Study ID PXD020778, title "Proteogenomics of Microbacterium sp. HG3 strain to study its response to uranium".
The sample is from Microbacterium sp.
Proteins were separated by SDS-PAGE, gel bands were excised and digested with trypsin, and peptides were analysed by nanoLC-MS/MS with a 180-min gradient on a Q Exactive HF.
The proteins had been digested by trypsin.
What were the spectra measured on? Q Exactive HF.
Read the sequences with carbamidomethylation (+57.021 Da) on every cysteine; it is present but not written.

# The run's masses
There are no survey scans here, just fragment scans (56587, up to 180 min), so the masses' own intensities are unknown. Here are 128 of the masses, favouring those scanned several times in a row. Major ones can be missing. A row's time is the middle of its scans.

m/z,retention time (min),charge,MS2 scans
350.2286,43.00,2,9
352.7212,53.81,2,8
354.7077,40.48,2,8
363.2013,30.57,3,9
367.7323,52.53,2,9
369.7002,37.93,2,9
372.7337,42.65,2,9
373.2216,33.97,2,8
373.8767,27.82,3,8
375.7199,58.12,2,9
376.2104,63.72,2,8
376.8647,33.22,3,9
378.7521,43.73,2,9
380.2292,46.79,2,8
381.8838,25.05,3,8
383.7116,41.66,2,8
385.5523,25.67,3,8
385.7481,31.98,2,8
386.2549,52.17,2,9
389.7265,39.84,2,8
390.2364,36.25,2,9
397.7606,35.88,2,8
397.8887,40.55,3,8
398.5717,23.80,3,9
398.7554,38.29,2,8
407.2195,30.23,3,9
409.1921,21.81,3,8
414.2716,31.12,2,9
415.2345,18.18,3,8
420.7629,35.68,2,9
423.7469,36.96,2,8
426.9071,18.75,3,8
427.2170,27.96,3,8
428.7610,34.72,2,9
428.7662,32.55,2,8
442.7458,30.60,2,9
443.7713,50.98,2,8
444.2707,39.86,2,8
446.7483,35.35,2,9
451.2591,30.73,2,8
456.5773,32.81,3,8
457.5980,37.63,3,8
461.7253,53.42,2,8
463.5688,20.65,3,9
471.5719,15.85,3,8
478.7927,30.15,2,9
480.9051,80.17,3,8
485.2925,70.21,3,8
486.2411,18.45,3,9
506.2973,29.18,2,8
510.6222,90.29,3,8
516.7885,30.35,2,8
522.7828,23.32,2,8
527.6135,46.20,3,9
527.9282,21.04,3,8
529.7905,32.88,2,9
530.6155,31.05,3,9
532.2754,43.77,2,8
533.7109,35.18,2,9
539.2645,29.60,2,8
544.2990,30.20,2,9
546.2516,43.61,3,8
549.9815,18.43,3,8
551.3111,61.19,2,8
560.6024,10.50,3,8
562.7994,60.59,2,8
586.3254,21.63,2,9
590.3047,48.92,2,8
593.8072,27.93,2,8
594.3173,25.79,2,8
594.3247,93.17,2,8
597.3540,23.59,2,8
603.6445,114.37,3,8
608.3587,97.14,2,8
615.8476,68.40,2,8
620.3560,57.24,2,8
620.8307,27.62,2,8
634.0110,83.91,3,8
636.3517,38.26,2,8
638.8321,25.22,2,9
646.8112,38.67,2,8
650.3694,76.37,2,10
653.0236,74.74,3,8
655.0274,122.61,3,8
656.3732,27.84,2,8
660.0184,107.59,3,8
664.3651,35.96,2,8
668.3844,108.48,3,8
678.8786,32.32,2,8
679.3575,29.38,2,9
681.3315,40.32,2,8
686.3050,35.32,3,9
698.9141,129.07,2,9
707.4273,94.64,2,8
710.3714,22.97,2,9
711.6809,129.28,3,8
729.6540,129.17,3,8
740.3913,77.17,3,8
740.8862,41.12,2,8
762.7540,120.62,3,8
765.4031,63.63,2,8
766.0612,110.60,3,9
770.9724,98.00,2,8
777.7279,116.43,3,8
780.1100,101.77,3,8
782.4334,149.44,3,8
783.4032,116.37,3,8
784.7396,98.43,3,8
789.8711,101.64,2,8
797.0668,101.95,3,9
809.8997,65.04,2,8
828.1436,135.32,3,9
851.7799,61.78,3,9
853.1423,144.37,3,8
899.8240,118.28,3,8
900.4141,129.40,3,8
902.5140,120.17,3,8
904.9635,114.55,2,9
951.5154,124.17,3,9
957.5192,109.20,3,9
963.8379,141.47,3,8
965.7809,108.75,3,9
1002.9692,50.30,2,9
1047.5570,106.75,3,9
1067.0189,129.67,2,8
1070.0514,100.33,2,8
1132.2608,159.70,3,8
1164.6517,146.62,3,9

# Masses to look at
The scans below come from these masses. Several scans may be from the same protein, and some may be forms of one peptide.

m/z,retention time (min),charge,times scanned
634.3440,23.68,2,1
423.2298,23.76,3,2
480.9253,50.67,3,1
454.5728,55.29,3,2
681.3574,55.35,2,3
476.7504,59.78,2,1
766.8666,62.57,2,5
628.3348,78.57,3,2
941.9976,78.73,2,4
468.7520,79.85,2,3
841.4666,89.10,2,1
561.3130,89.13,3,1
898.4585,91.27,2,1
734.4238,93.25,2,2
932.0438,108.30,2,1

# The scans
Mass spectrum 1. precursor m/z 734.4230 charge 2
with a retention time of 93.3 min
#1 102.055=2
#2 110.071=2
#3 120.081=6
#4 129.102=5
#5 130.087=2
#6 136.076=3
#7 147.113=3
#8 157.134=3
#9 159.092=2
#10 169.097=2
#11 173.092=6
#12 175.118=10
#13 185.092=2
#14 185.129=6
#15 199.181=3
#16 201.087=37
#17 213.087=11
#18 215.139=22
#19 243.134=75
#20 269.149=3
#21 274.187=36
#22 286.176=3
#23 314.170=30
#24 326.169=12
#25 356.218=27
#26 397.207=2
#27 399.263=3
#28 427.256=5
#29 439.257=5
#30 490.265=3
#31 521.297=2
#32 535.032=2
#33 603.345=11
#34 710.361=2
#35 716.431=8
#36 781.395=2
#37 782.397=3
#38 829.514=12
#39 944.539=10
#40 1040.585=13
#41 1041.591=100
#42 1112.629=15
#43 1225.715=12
Interpreted peaks: {"y1": 175.118, "y2": 274.187, "y4": 490.265, "y5": 603.345, "y6": 716.431, "y7": 829.514, "y8": 944.539, "y9": 1041.591, "y9^2+": 521.297, "y10": 1112.629, "y11": 1225.715, "b2": 243.134, "b3": 356.218, "b4": 427.256, "a2": 215.139, "a4": 399.263, "internal-LA-28": 157.134, "internal-AP": 169.097, "internal-PD-28": 185.092, "internal-LA": 185.129, "internal-PD": 213.087, "internal-ELA": 314.170, "internal-PDI": 326.169, "internal-LAPD": 397.207, "internal-PDII": 439.257, "Imm-E": 102.055}
Shortlist:
1. LELAPDIIITDVR (near certain, 99%)

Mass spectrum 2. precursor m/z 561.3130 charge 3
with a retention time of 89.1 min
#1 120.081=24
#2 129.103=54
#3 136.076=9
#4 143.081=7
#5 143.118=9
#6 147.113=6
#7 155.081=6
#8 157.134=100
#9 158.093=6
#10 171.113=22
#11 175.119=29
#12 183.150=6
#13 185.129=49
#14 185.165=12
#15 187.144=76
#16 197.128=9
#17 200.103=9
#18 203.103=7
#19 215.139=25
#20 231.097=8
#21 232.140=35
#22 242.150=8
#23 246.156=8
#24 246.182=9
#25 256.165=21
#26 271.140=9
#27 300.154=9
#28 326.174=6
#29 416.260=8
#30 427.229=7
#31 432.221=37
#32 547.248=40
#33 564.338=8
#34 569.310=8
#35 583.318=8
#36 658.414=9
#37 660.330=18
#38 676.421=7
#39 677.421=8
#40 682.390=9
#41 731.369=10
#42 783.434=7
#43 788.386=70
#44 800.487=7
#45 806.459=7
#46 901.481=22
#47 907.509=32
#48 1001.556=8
Interpreted peaks: {"y1": 175.119, "y2": 232.140, "y4": 432.221, "y5": 547.248, "y6": 660.330, "y7": 731.369, "y8": 788.386, "y9": 901.481, "b2": 185.129, "b3": 256.165, "b8": 583.318, "b9": 682.390, "y1-17": 158.093, "a2": 157.134, "internal-AA": 143.081, "internal-IG-28": 143.118, "internal-IG": 171.113, "internal-AAG": 200.103, "internal-IGA": 242.150, "internal-AAGA": 271.140, "internal-ALD": 300.154}
Shortlist:
1. AIAAGAAGVVIGALDAEGR (near certain, 99%)
Source protein: PF03932 family protein CutC (cutC, A0AAJ5VAC6, Microbacterium maritypicum)

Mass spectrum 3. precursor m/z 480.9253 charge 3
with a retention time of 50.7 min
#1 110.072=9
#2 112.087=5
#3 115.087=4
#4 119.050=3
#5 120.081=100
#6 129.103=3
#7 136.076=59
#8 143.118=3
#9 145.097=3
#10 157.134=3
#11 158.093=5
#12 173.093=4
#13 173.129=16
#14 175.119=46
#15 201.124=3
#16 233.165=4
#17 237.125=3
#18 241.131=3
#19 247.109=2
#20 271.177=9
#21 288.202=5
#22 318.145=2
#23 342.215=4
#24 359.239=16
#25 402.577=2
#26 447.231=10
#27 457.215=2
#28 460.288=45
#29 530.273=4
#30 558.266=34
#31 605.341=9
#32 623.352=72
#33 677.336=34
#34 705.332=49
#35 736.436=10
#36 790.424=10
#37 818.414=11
Interpreted peaks: {"y1": 175.119, "y2": 288.202, "y3": 359.239, "y4": 460.288, "y5": 623.352, "y6": 736.436, "b5": 558.266, "b6": 705.332, "b7": 818.414, "y1-17": 158.093, "y2-17": 271.177, "y3-17": 342.215, "y5-18": 605.341, "b2-17": 241.131, "a6": 677.336, "a7": 790.424, "internal-TA-28": 145.097, "internal-TA": 173.093, "internal-RDGQ": 457.215, "Imm-R-17": 112.087, "Imm-F": 120.081, "Imm-Y": 136.076}
Shortlist:
1. TRDGQFLYTALR (near certain, 99%)
Source protein: Beta-propeller fold lactonase family protein (PWF71_00485, A0AAJ6AQZ8, Microbacterium maritypicum)

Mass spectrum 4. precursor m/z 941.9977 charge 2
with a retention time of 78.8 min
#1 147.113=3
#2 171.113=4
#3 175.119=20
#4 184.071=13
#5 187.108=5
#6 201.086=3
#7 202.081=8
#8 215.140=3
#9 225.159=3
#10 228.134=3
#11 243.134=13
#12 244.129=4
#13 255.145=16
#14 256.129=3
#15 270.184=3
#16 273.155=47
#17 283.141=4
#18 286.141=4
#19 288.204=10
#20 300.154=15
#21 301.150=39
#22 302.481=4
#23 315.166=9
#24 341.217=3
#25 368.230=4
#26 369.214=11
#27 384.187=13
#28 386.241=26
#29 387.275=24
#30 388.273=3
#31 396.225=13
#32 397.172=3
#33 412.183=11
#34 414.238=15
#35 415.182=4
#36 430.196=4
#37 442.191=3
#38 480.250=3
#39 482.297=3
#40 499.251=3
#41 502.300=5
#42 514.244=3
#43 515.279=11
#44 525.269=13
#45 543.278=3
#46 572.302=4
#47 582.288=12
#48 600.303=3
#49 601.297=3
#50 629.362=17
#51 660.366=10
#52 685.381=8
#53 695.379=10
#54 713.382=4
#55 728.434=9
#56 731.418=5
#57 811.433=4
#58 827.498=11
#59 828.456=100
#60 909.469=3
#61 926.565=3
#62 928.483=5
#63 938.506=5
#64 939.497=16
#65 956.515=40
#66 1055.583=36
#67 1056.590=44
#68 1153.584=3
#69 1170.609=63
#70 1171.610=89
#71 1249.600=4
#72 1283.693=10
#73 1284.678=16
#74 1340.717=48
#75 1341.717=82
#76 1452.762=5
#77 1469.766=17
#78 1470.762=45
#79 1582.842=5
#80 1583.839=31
Interpreted peaks: {"y1": 175.119, "y2": 288.204, "y3": 387.275, "y4": 502.300, "y6": 660.366, "y8": 828.456, "y9": 956.515, "y10": 1055.583, "y11": 1170.609, "y12": 1283.693, "y13": 1340.717, "y14": 1469.766, "y15": 1582.842, "b3": 202.081, "b4": 301.150, "b5": 414.238, "b6": 543.278, "b7": 600.303, "b8": 713.382, "y8-17": 811.433, "y9-18": 938.506, "y9-17": 939.497, "y11-17": 1153.584, "b3-18": 184.071, "b4-18": 283.141, "b5-18": 396.225, "b6-18": 525.269, "b7-18": 582.288, "b8-18": 695.379, "b10-18": 909.469, "a4": 273.155, "a5": 386.241, "a6": 515.279, "a7": 572.302, "internal-GI": 171.113, "internal-LE-28": 215.140, "internal-VQ": 228.134, "internal-LE": 243.134, "internal-SGV": 244.129, "internal-PAS": 256.129, "internal-GID": 286.141, "internal-LEG": 300.154, "internal-QPAS": 384.187, "internal-EGID": 415.182, "internal-PASAD": 442.191, "y10 13C": 1056.590, "y11 13C": 1171.610}
Shortlist:
1. GSGVLEGIDVQPASADVLR (near certain, 99%)

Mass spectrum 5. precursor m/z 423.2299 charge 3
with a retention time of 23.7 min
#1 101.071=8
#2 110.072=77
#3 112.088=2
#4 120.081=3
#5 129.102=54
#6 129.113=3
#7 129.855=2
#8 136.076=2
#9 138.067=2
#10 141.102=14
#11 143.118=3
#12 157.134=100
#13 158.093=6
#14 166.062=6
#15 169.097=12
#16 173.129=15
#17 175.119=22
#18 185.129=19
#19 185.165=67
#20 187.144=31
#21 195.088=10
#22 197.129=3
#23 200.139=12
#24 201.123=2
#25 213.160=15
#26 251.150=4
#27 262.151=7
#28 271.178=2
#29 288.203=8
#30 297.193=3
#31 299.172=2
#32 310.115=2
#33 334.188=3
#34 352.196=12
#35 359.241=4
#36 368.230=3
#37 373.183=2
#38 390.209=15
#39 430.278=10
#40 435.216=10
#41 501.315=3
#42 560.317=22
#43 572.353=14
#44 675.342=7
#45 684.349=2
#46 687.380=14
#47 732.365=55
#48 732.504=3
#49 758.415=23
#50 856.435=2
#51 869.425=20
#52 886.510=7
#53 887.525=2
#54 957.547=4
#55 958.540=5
Interpreted peaks: {"y1": 175.119, "y2": 262.151, "y3": 390.209, "y5": 560.317, "y6": 675.342, "y7": 732.365, "y8": 869.425, "y8^2+": 435.216, "b2": 185.129, "y1-17": 158.093, "y3-17": 373.183, "a2": 157.134, "internal-HG": 195.088, "internal-IH": 251.150, "internal-GLQ": 299.172, "internal-HGD": 310.115, "internal-TIH-18": 334.188, "internal-TIH": 352.196, "Imm-Q": 101.071, "Imm-H": 110.072, "Imm-R-17": 112.088, "Imm-R": 129.113}
Shortlist:
1. ALTIHGDGLQSR (near certain, 99%)
Probably co-isolated: IVPAKADAAAALR (3+, m/z 422.92): b2 213.160, y2 288.203, y3 359.241, y4 430.278, y5 501.315, y6 572.353, y7 687.380, y8 758.415, y9 886.510, y10 957.547

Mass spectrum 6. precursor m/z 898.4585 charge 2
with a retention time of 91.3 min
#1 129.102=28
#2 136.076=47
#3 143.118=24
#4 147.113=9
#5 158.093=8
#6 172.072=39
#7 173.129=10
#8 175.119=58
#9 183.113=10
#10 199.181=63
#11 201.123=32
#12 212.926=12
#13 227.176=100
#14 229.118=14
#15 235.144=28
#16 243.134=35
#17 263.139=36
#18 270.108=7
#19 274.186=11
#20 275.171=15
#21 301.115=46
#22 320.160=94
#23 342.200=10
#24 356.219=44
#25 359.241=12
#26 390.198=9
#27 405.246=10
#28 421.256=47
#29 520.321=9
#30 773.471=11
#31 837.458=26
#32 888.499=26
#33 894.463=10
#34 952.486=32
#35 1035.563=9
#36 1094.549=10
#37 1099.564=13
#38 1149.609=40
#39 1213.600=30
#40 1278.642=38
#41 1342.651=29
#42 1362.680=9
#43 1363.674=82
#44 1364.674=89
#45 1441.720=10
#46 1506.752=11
Interpreted peaks: none made
Shortlist: unidentified

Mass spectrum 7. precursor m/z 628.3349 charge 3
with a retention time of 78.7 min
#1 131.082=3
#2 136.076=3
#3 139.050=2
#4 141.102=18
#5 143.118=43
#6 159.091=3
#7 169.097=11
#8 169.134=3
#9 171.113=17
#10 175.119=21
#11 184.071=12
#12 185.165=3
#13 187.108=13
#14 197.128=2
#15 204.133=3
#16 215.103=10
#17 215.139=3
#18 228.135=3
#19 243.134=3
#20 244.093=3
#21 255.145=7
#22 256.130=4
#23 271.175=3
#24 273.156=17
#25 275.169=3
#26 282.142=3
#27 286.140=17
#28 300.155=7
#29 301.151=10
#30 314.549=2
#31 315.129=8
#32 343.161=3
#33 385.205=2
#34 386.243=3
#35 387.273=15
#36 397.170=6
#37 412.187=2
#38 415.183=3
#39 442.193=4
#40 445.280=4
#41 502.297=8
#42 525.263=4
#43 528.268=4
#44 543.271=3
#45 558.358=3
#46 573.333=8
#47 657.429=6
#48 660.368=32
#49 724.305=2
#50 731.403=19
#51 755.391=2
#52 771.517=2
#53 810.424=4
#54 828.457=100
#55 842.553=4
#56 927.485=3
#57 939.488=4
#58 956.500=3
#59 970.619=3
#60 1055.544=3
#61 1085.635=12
Same neutral mass as scan 4, in a different charge state and at about the same time. Shared peaks include that scan's b4, b6, y1, y3, y4, y6, y8 and y9.
Interpreted peaks: {"y1": 175.119, "y3": 387.273, "y4": 502.297, "y5": 573.333, "y6": 660.368, "y7": 731.403, "y8": 828.457, "y9": 956.500, "b4": 301.151, "b6": 543.271, "b10": 927.485, "b11": 1055.544, "y2-17": 271.175, "y9-17": 939.488, "b3-18": 184.071, "b6-18": 525.263, "a4": 273.156, "internal-PA-28": 141.102, "internal-GI-28": 143.118, "internal-PA": 169.097, "internal-GI": 171.113, "internal-DV-28": 187.108, "internal-DV": 215.103, "internal-LE-28": 215.139, "internal-VQ": 228.135, "internal-LE": 243.134, "internal-PAS": 256.130, "internal-LEG-18": 282.142, "internal-GID": 286.140, "internal-LEG": 300.155, "internal-DVQ": 343.161, "internal-GIDV": 385.205, "internal-EGID": 415.183, "internal-PASAD": 442.193}
Shortlist:
1. GSGVLEGIDVQPASADVLR (near certain, 99%)

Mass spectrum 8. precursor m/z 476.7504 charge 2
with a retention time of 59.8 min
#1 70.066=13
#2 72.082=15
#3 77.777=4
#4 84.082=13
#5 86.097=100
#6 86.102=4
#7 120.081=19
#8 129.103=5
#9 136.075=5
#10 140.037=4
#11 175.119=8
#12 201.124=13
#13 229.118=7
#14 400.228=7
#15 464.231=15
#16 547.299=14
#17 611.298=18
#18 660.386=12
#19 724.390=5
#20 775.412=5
Interpreted peaks: {"y1": 175.119, "y4": 464.231, "y5": 611.298, "y6": 724.390, "b2": 229.118, "y4-64": 400.228, "y5-64": 547.299, "y6-64": 660.386, "y7-64": 775.412, "a2": 201.124, "Imm-L/I": 86.097, "Imm-F": 120.081}
Shortlist:
1. LDLFAM[Oxidation]AR (near certain, 99%)
Source protein: PF03932 family protein CutC (cutC, A0AAJ5VAC6, Microbacterium maritypicum)

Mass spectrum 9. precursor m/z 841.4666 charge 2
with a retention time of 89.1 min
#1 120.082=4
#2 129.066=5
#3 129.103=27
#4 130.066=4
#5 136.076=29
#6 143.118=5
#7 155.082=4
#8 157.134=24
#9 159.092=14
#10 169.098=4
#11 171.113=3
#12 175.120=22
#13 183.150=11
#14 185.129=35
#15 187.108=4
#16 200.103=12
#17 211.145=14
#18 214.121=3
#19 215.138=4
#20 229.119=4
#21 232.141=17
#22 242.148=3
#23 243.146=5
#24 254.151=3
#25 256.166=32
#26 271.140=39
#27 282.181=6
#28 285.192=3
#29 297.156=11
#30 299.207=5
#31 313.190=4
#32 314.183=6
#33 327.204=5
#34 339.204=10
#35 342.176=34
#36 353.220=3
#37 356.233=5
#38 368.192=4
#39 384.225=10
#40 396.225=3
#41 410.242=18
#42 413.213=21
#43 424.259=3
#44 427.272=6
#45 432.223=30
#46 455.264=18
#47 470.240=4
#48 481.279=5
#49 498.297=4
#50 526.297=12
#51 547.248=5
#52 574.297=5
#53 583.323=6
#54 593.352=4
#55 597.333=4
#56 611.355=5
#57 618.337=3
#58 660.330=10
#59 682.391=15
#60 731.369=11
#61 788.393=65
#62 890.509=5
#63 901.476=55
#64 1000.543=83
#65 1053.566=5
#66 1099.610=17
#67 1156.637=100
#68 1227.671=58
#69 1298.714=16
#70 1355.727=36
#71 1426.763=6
The same neutral mass as scan 2, in a different charge state and at about the same time. The peaks in common include scan 2's y1, y2, y4, y5, y6, y7, y8 and y9.
Interpreted peaks: {"y1": 175.120, "y2": 232.141, "y4": 432.223, "y5": 547.248, "y6": 660.330, "y7": 731.369, "y8": 788.393, "y9": 901.476, "y10": 1000.543, "y11": 1099.610, "y12": 1156.637, "y13": 1227.671, "y14": 1298.714, "y15": 1355.727, "y16": 1426.763, "b2": 185.129, "b3": 256.166, "b4": 327.204, "b5": 384.225, "b6": 455.264, "b7": 526.297, "b8": 583.323, "b9": 682.391, "a2": 157.134, "a4": 299.207, "internal-AG": 129.066, "internal-IG-28": 143.118, "internal-IG": 171.113, "internal-AAG": 200.103, "internal-LD": 229.119, "internal-IGA": 242.148, "internal-AAGA": 271.140, "internal-IAAG": 313.190}
Shortlist:
1. AIAAGAAGVVIGALDAEGR (near certain, 99%)
Source protein: PF03932 family protein CutC (cutC, A0AAJ5VAC6, Microbacterium maritypicum)

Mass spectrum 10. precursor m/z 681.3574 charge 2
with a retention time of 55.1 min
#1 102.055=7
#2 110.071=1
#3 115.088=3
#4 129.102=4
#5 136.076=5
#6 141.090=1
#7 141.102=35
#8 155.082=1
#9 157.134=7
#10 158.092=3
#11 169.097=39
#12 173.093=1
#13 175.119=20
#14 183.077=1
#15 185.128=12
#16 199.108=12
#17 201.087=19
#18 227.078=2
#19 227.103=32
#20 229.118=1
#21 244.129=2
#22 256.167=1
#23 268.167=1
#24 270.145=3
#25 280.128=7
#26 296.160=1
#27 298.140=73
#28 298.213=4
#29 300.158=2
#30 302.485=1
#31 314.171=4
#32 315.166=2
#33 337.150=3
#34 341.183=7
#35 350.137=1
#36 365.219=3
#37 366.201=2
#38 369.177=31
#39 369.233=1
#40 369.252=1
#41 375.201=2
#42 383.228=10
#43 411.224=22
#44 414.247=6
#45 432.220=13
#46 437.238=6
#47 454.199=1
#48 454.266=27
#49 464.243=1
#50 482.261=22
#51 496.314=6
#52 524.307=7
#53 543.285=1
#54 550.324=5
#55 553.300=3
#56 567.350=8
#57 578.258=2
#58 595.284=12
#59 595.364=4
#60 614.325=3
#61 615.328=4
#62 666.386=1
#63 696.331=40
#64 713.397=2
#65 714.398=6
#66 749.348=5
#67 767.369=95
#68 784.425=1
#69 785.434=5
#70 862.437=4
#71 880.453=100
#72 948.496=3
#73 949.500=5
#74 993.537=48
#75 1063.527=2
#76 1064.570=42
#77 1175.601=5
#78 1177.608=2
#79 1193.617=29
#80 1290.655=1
Interpreted peaks: {"y1": 175.119, "y3": 375.201, "y4": 432.220, "y5": 595.284, "y6": 696.331, "y7": 767.369, "y8": 880.453, "y9": 993.537, "y10": 1064.570, "y11": 1193.617, "b2": 169.097, "b3": 298.140, "b4": 369.177, "b5": 482.261, "b7": 666.386, "y1-17": 158.092, "y5-17": 578.258, "y8-18": 862.437, "y11-18": 1175.601, "b3-18": 280.128, "a2": 141.102, "a3": 270.145, "a4": 341.183, "a5": 454.266, "internal-AT-18": 155.082, "internal-AL-28": 157.134, "internal-AT": 173.093, "internal-EA-18": 183.077, "internal-AL": 185.128, "internal-PE-28": 199.108, "internal-EA": 201.087, "internal-PE": 227.103, "internal-EAL-18": 296.160, "internal-ALL": 298.213, "internal-EAL": 314.171, "internal-ALLA": 369.252, "internal-PEAL": 411.224, "internal-PEALL": 524.307, "Imm-E": 102.055, "Imm-Y": 136.076}
Shortlist:
1. APEALLATYGAER (near certain, 99%)

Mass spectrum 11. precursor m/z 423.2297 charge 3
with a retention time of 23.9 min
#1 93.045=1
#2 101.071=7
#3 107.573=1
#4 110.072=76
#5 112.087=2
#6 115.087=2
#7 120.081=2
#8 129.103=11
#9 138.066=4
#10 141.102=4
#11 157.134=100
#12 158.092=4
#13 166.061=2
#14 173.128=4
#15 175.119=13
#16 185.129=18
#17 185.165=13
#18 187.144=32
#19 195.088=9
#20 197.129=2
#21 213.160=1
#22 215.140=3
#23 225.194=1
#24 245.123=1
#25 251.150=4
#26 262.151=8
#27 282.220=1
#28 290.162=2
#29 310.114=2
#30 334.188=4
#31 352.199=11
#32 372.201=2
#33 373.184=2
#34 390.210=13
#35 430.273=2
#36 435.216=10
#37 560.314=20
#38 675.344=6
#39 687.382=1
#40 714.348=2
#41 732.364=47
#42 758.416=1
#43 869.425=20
Same precursor as scan 5 and at about the same time. Recurring here: scan 5's y1, y2, y3, y5, y6, y7, y8 and y8^2+.
Interpreted peaks: {"y1": 175.119, "y2": 262.151, "y3": 390.210, "y5": 560.314, "y6": 675.344, "y7": 732.364, "y8": 869.425, "y8^2+": 435.216, "b2": 185.129, "y1-17": 158.092, "y2-17": 245.123, "y3-18": 372.201, "y3-17": 373.184, "y7-18": 714.348, "a2": 157.134, "internal-LT-28": 187.144, "internal-HG": 195.088, "internal-LT-18": 197.129, "internal-LT": 215.140, "internal-IH": 251.150, "internal-HGD": 310.114, "internal-TIH-18": 334.188, "internal-TIH": 352.199, "Imm-Q": 101.071, "Imm-H": 110.072, "Imm-R-17": 112.087}
Shortlist:
1. ALTIHGDGLQSR (near certain, 99%)

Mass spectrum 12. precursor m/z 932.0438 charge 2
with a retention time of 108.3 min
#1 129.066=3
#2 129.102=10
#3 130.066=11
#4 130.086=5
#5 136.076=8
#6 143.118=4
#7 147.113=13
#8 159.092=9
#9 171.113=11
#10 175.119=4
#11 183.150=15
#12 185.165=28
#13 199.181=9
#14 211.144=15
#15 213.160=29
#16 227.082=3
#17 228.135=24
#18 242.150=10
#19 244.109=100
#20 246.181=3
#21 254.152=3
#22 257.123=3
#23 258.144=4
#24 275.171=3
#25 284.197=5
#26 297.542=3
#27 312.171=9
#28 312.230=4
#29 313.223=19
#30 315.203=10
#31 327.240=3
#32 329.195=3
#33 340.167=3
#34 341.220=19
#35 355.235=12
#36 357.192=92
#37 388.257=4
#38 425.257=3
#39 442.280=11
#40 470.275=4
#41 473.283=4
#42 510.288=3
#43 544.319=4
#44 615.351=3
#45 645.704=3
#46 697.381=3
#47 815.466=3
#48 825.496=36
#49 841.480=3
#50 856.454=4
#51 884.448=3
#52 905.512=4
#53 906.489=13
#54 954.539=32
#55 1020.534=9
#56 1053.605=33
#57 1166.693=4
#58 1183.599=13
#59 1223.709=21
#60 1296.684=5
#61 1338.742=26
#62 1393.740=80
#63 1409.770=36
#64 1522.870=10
Interpreted peaks: {"y1": 175.119, "y4": 473.283, "y5": 544.319, "y6": 615.351, "y8": 825.496, "y9": 954.539, "y10": 1053.605, "y11": 1166.693, "y12": 1223.709, "y13": 1338.742, "y14": 1409.770, "y15": 1522.870, "b2": 171.113, "b3": 228.135, "b4": 341.220, "b8": 697.381, "a2": 143.118, "a4": 313.223, "internal-AGL": 242.150, "internal-GLI": 284.197, "internal-AGLI": 355.235}
Shortlist:
1. VAGLIADGLVEPLAALQGR (near certain, 99%)

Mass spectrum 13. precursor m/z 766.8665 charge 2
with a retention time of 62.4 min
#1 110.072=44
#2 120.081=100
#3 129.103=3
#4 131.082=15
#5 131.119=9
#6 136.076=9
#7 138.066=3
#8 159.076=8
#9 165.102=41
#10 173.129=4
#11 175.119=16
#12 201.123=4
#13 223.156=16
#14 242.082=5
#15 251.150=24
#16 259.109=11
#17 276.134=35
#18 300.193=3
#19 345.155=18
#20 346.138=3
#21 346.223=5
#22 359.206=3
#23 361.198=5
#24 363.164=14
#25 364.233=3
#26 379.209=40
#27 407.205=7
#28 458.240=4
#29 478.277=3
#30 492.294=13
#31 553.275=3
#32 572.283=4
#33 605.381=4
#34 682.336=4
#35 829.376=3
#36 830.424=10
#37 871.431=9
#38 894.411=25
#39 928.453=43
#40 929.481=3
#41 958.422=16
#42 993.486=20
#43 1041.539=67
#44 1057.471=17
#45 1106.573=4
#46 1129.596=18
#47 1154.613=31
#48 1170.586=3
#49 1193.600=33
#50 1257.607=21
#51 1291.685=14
Interpreted peaks: {"y1": 175.119, "y4": 478.277, "y6": 682.336, "y7": 829.376, "y8": 958.422, "y9": 1057.471, "y10": 1170.586, "y11": 1257.607, "b2": 276.134, "b3": 363.164, "y8-64": 894.411, "y9-64": 993.486, "y10-64": 1106.573, "y11-64": 1193.600, "b2-17": 259.109, "b3-18": 345.155, "b3-17": 346.138, "b4-18": 458.240, "internal-SLV": 300.193, "Imm-F": 120.081}
Shortlist:
1. FQSLVEM[Oxidation]GM[Oxidation]GFVR (near certain, 99%)

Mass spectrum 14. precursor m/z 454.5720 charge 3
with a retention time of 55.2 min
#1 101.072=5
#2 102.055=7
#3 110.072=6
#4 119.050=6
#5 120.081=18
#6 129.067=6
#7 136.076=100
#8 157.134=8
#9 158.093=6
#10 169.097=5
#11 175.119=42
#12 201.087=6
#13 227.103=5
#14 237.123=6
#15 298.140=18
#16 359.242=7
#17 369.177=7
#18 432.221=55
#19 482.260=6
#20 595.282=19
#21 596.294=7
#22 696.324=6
Same neutral mass as scan 10, at another charge and at about the same time. Recurring here: that scan's b2, b3, b4, b5, y1, y4, y5 and y6.
Interpreted peaks: {"y1": 175.119, "y4": 432.221, "y5": 595.282, "y6": 696.324, "b2": 169.097, "b3": 298.140, "b4": 369.177, "b5": 482.260, "y1-17": 158.093, "internal-GA-28": 101.072, "internal-GA": 129.067, "internal-EA": 201.087, "internal-PE": 227.103, "Imm-E": 102.055, "Imm-Y": 136.076}
Shortlist:
1. APEALLATYGAER (near certain, 99%)

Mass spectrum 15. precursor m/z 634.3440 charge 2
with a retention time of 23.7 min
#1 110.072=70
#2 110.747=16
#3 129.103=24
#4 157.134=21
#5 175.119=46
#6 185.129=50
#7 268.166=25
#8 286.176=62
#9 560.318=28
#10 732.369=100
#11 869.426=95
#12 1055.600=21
The same neutral mass as scan 5, at another charge and at about the same time. Recurring here: scan 5's b2, y1, y5, y7 and y8.
Interpreted peaks: {"y1": 175.119, "y5": 560.318, "y7": 732.369, "y8": 869.426, "b2": 185.129, "b3": 286.176, "b3-18": 268.166, "a2": 157.134, "Imm-H": 110.072}
Shortlist:
1. ALTIHGDGLQSR (near certain, 99%)

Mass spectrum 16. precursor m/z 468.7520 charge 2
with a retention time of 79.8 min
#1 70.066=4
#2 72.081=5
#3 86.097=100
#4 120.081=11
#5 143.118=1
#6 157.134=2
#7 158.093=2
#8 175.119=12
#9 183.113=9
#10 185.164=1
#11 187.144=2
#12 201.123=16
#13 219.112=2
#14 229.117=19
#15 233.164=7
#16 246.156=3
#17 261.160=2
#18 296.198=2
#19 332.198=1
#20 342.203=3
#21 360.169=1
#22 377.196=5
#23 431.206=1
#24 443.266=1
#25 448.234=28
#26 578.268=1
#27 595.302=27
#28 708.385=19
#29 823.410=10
Relative to scan 8, the neutral mass is about 16.00 Da lighter. The peaks in common include that scan's b2 and y1. Moved by the same mass: that scan's y4 to 448.234, y5 to 595.302, y6 to 708.385.
Interpreted peaks: {"y1": 175.119, "y2": 246.156, "y3": 377.196, "y4": 448.234, "y5": 595.302, "y6": 708.385, "y7": 823.410, "b2": 229.117, "b3": 342.203, "y1-17": 158.093, "y3-17": 360.169, "y4-17": 431.206, "y5-17": 578.268, "a2": 201.123, "internal-FA": 219.112, "internal-LF-28": 233.164, "internal-LF": 261.160, "internal-LFA": 332.198, "Imm-L/I": 86.097, "Imm-F": 120.081}
Shortlist:
1. LDLFAMAR (near certain, 99%)
Source protein: PF03932 family protein CutC (cutC, A0AAJ5VAC6, Microbacterium maritypicum)

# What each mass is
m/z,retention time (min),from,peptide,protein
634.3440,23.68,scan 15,ALTIHGDGLQSR,-
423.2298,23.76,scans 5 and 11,ALTIHGDGLQSR,-
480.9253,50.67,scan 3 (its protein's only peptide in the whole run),TRDGQFLYTALR,Beta-propeller fold lactonase family protein (A0AAJ6AQZ8) (rests on one peptide)
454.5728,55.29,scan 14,APEALLATYGAER,-
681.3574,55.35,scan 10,APEALLATYGAER,-
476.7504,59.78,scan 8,LDLFAM[Oxidation]AR,cutC
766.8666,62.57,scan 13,FQSLVEM[Oxidation]GM[Oxidation]GFVR,-
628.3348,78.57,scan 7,GSGVLEGIDVQPASADVLR,-
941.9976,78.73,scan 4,GSGVLEGIDVQPASADVLR,-
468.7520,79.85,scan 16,LDLFAMAR,cutC
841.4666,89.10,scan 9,AIAAGAAGVVIGALDAEGR,cutC
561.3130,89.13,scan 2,AIAAGAAGVVIGALDAEGR,cutC
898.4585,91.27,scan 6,no label,-
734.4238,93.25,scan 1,LELAPDIIITDVR,-
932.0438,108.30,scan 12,VAGLIADGLVEPLAALQGR,-

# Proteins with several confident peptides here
- Scans 2, 8, 9 and 16: 2 peptides of PF03932 family protein CutC (cutC, A0AAJ5VAC6, Microbacterium maritypicum). These scans cover residues 88-114 of its 245 residues.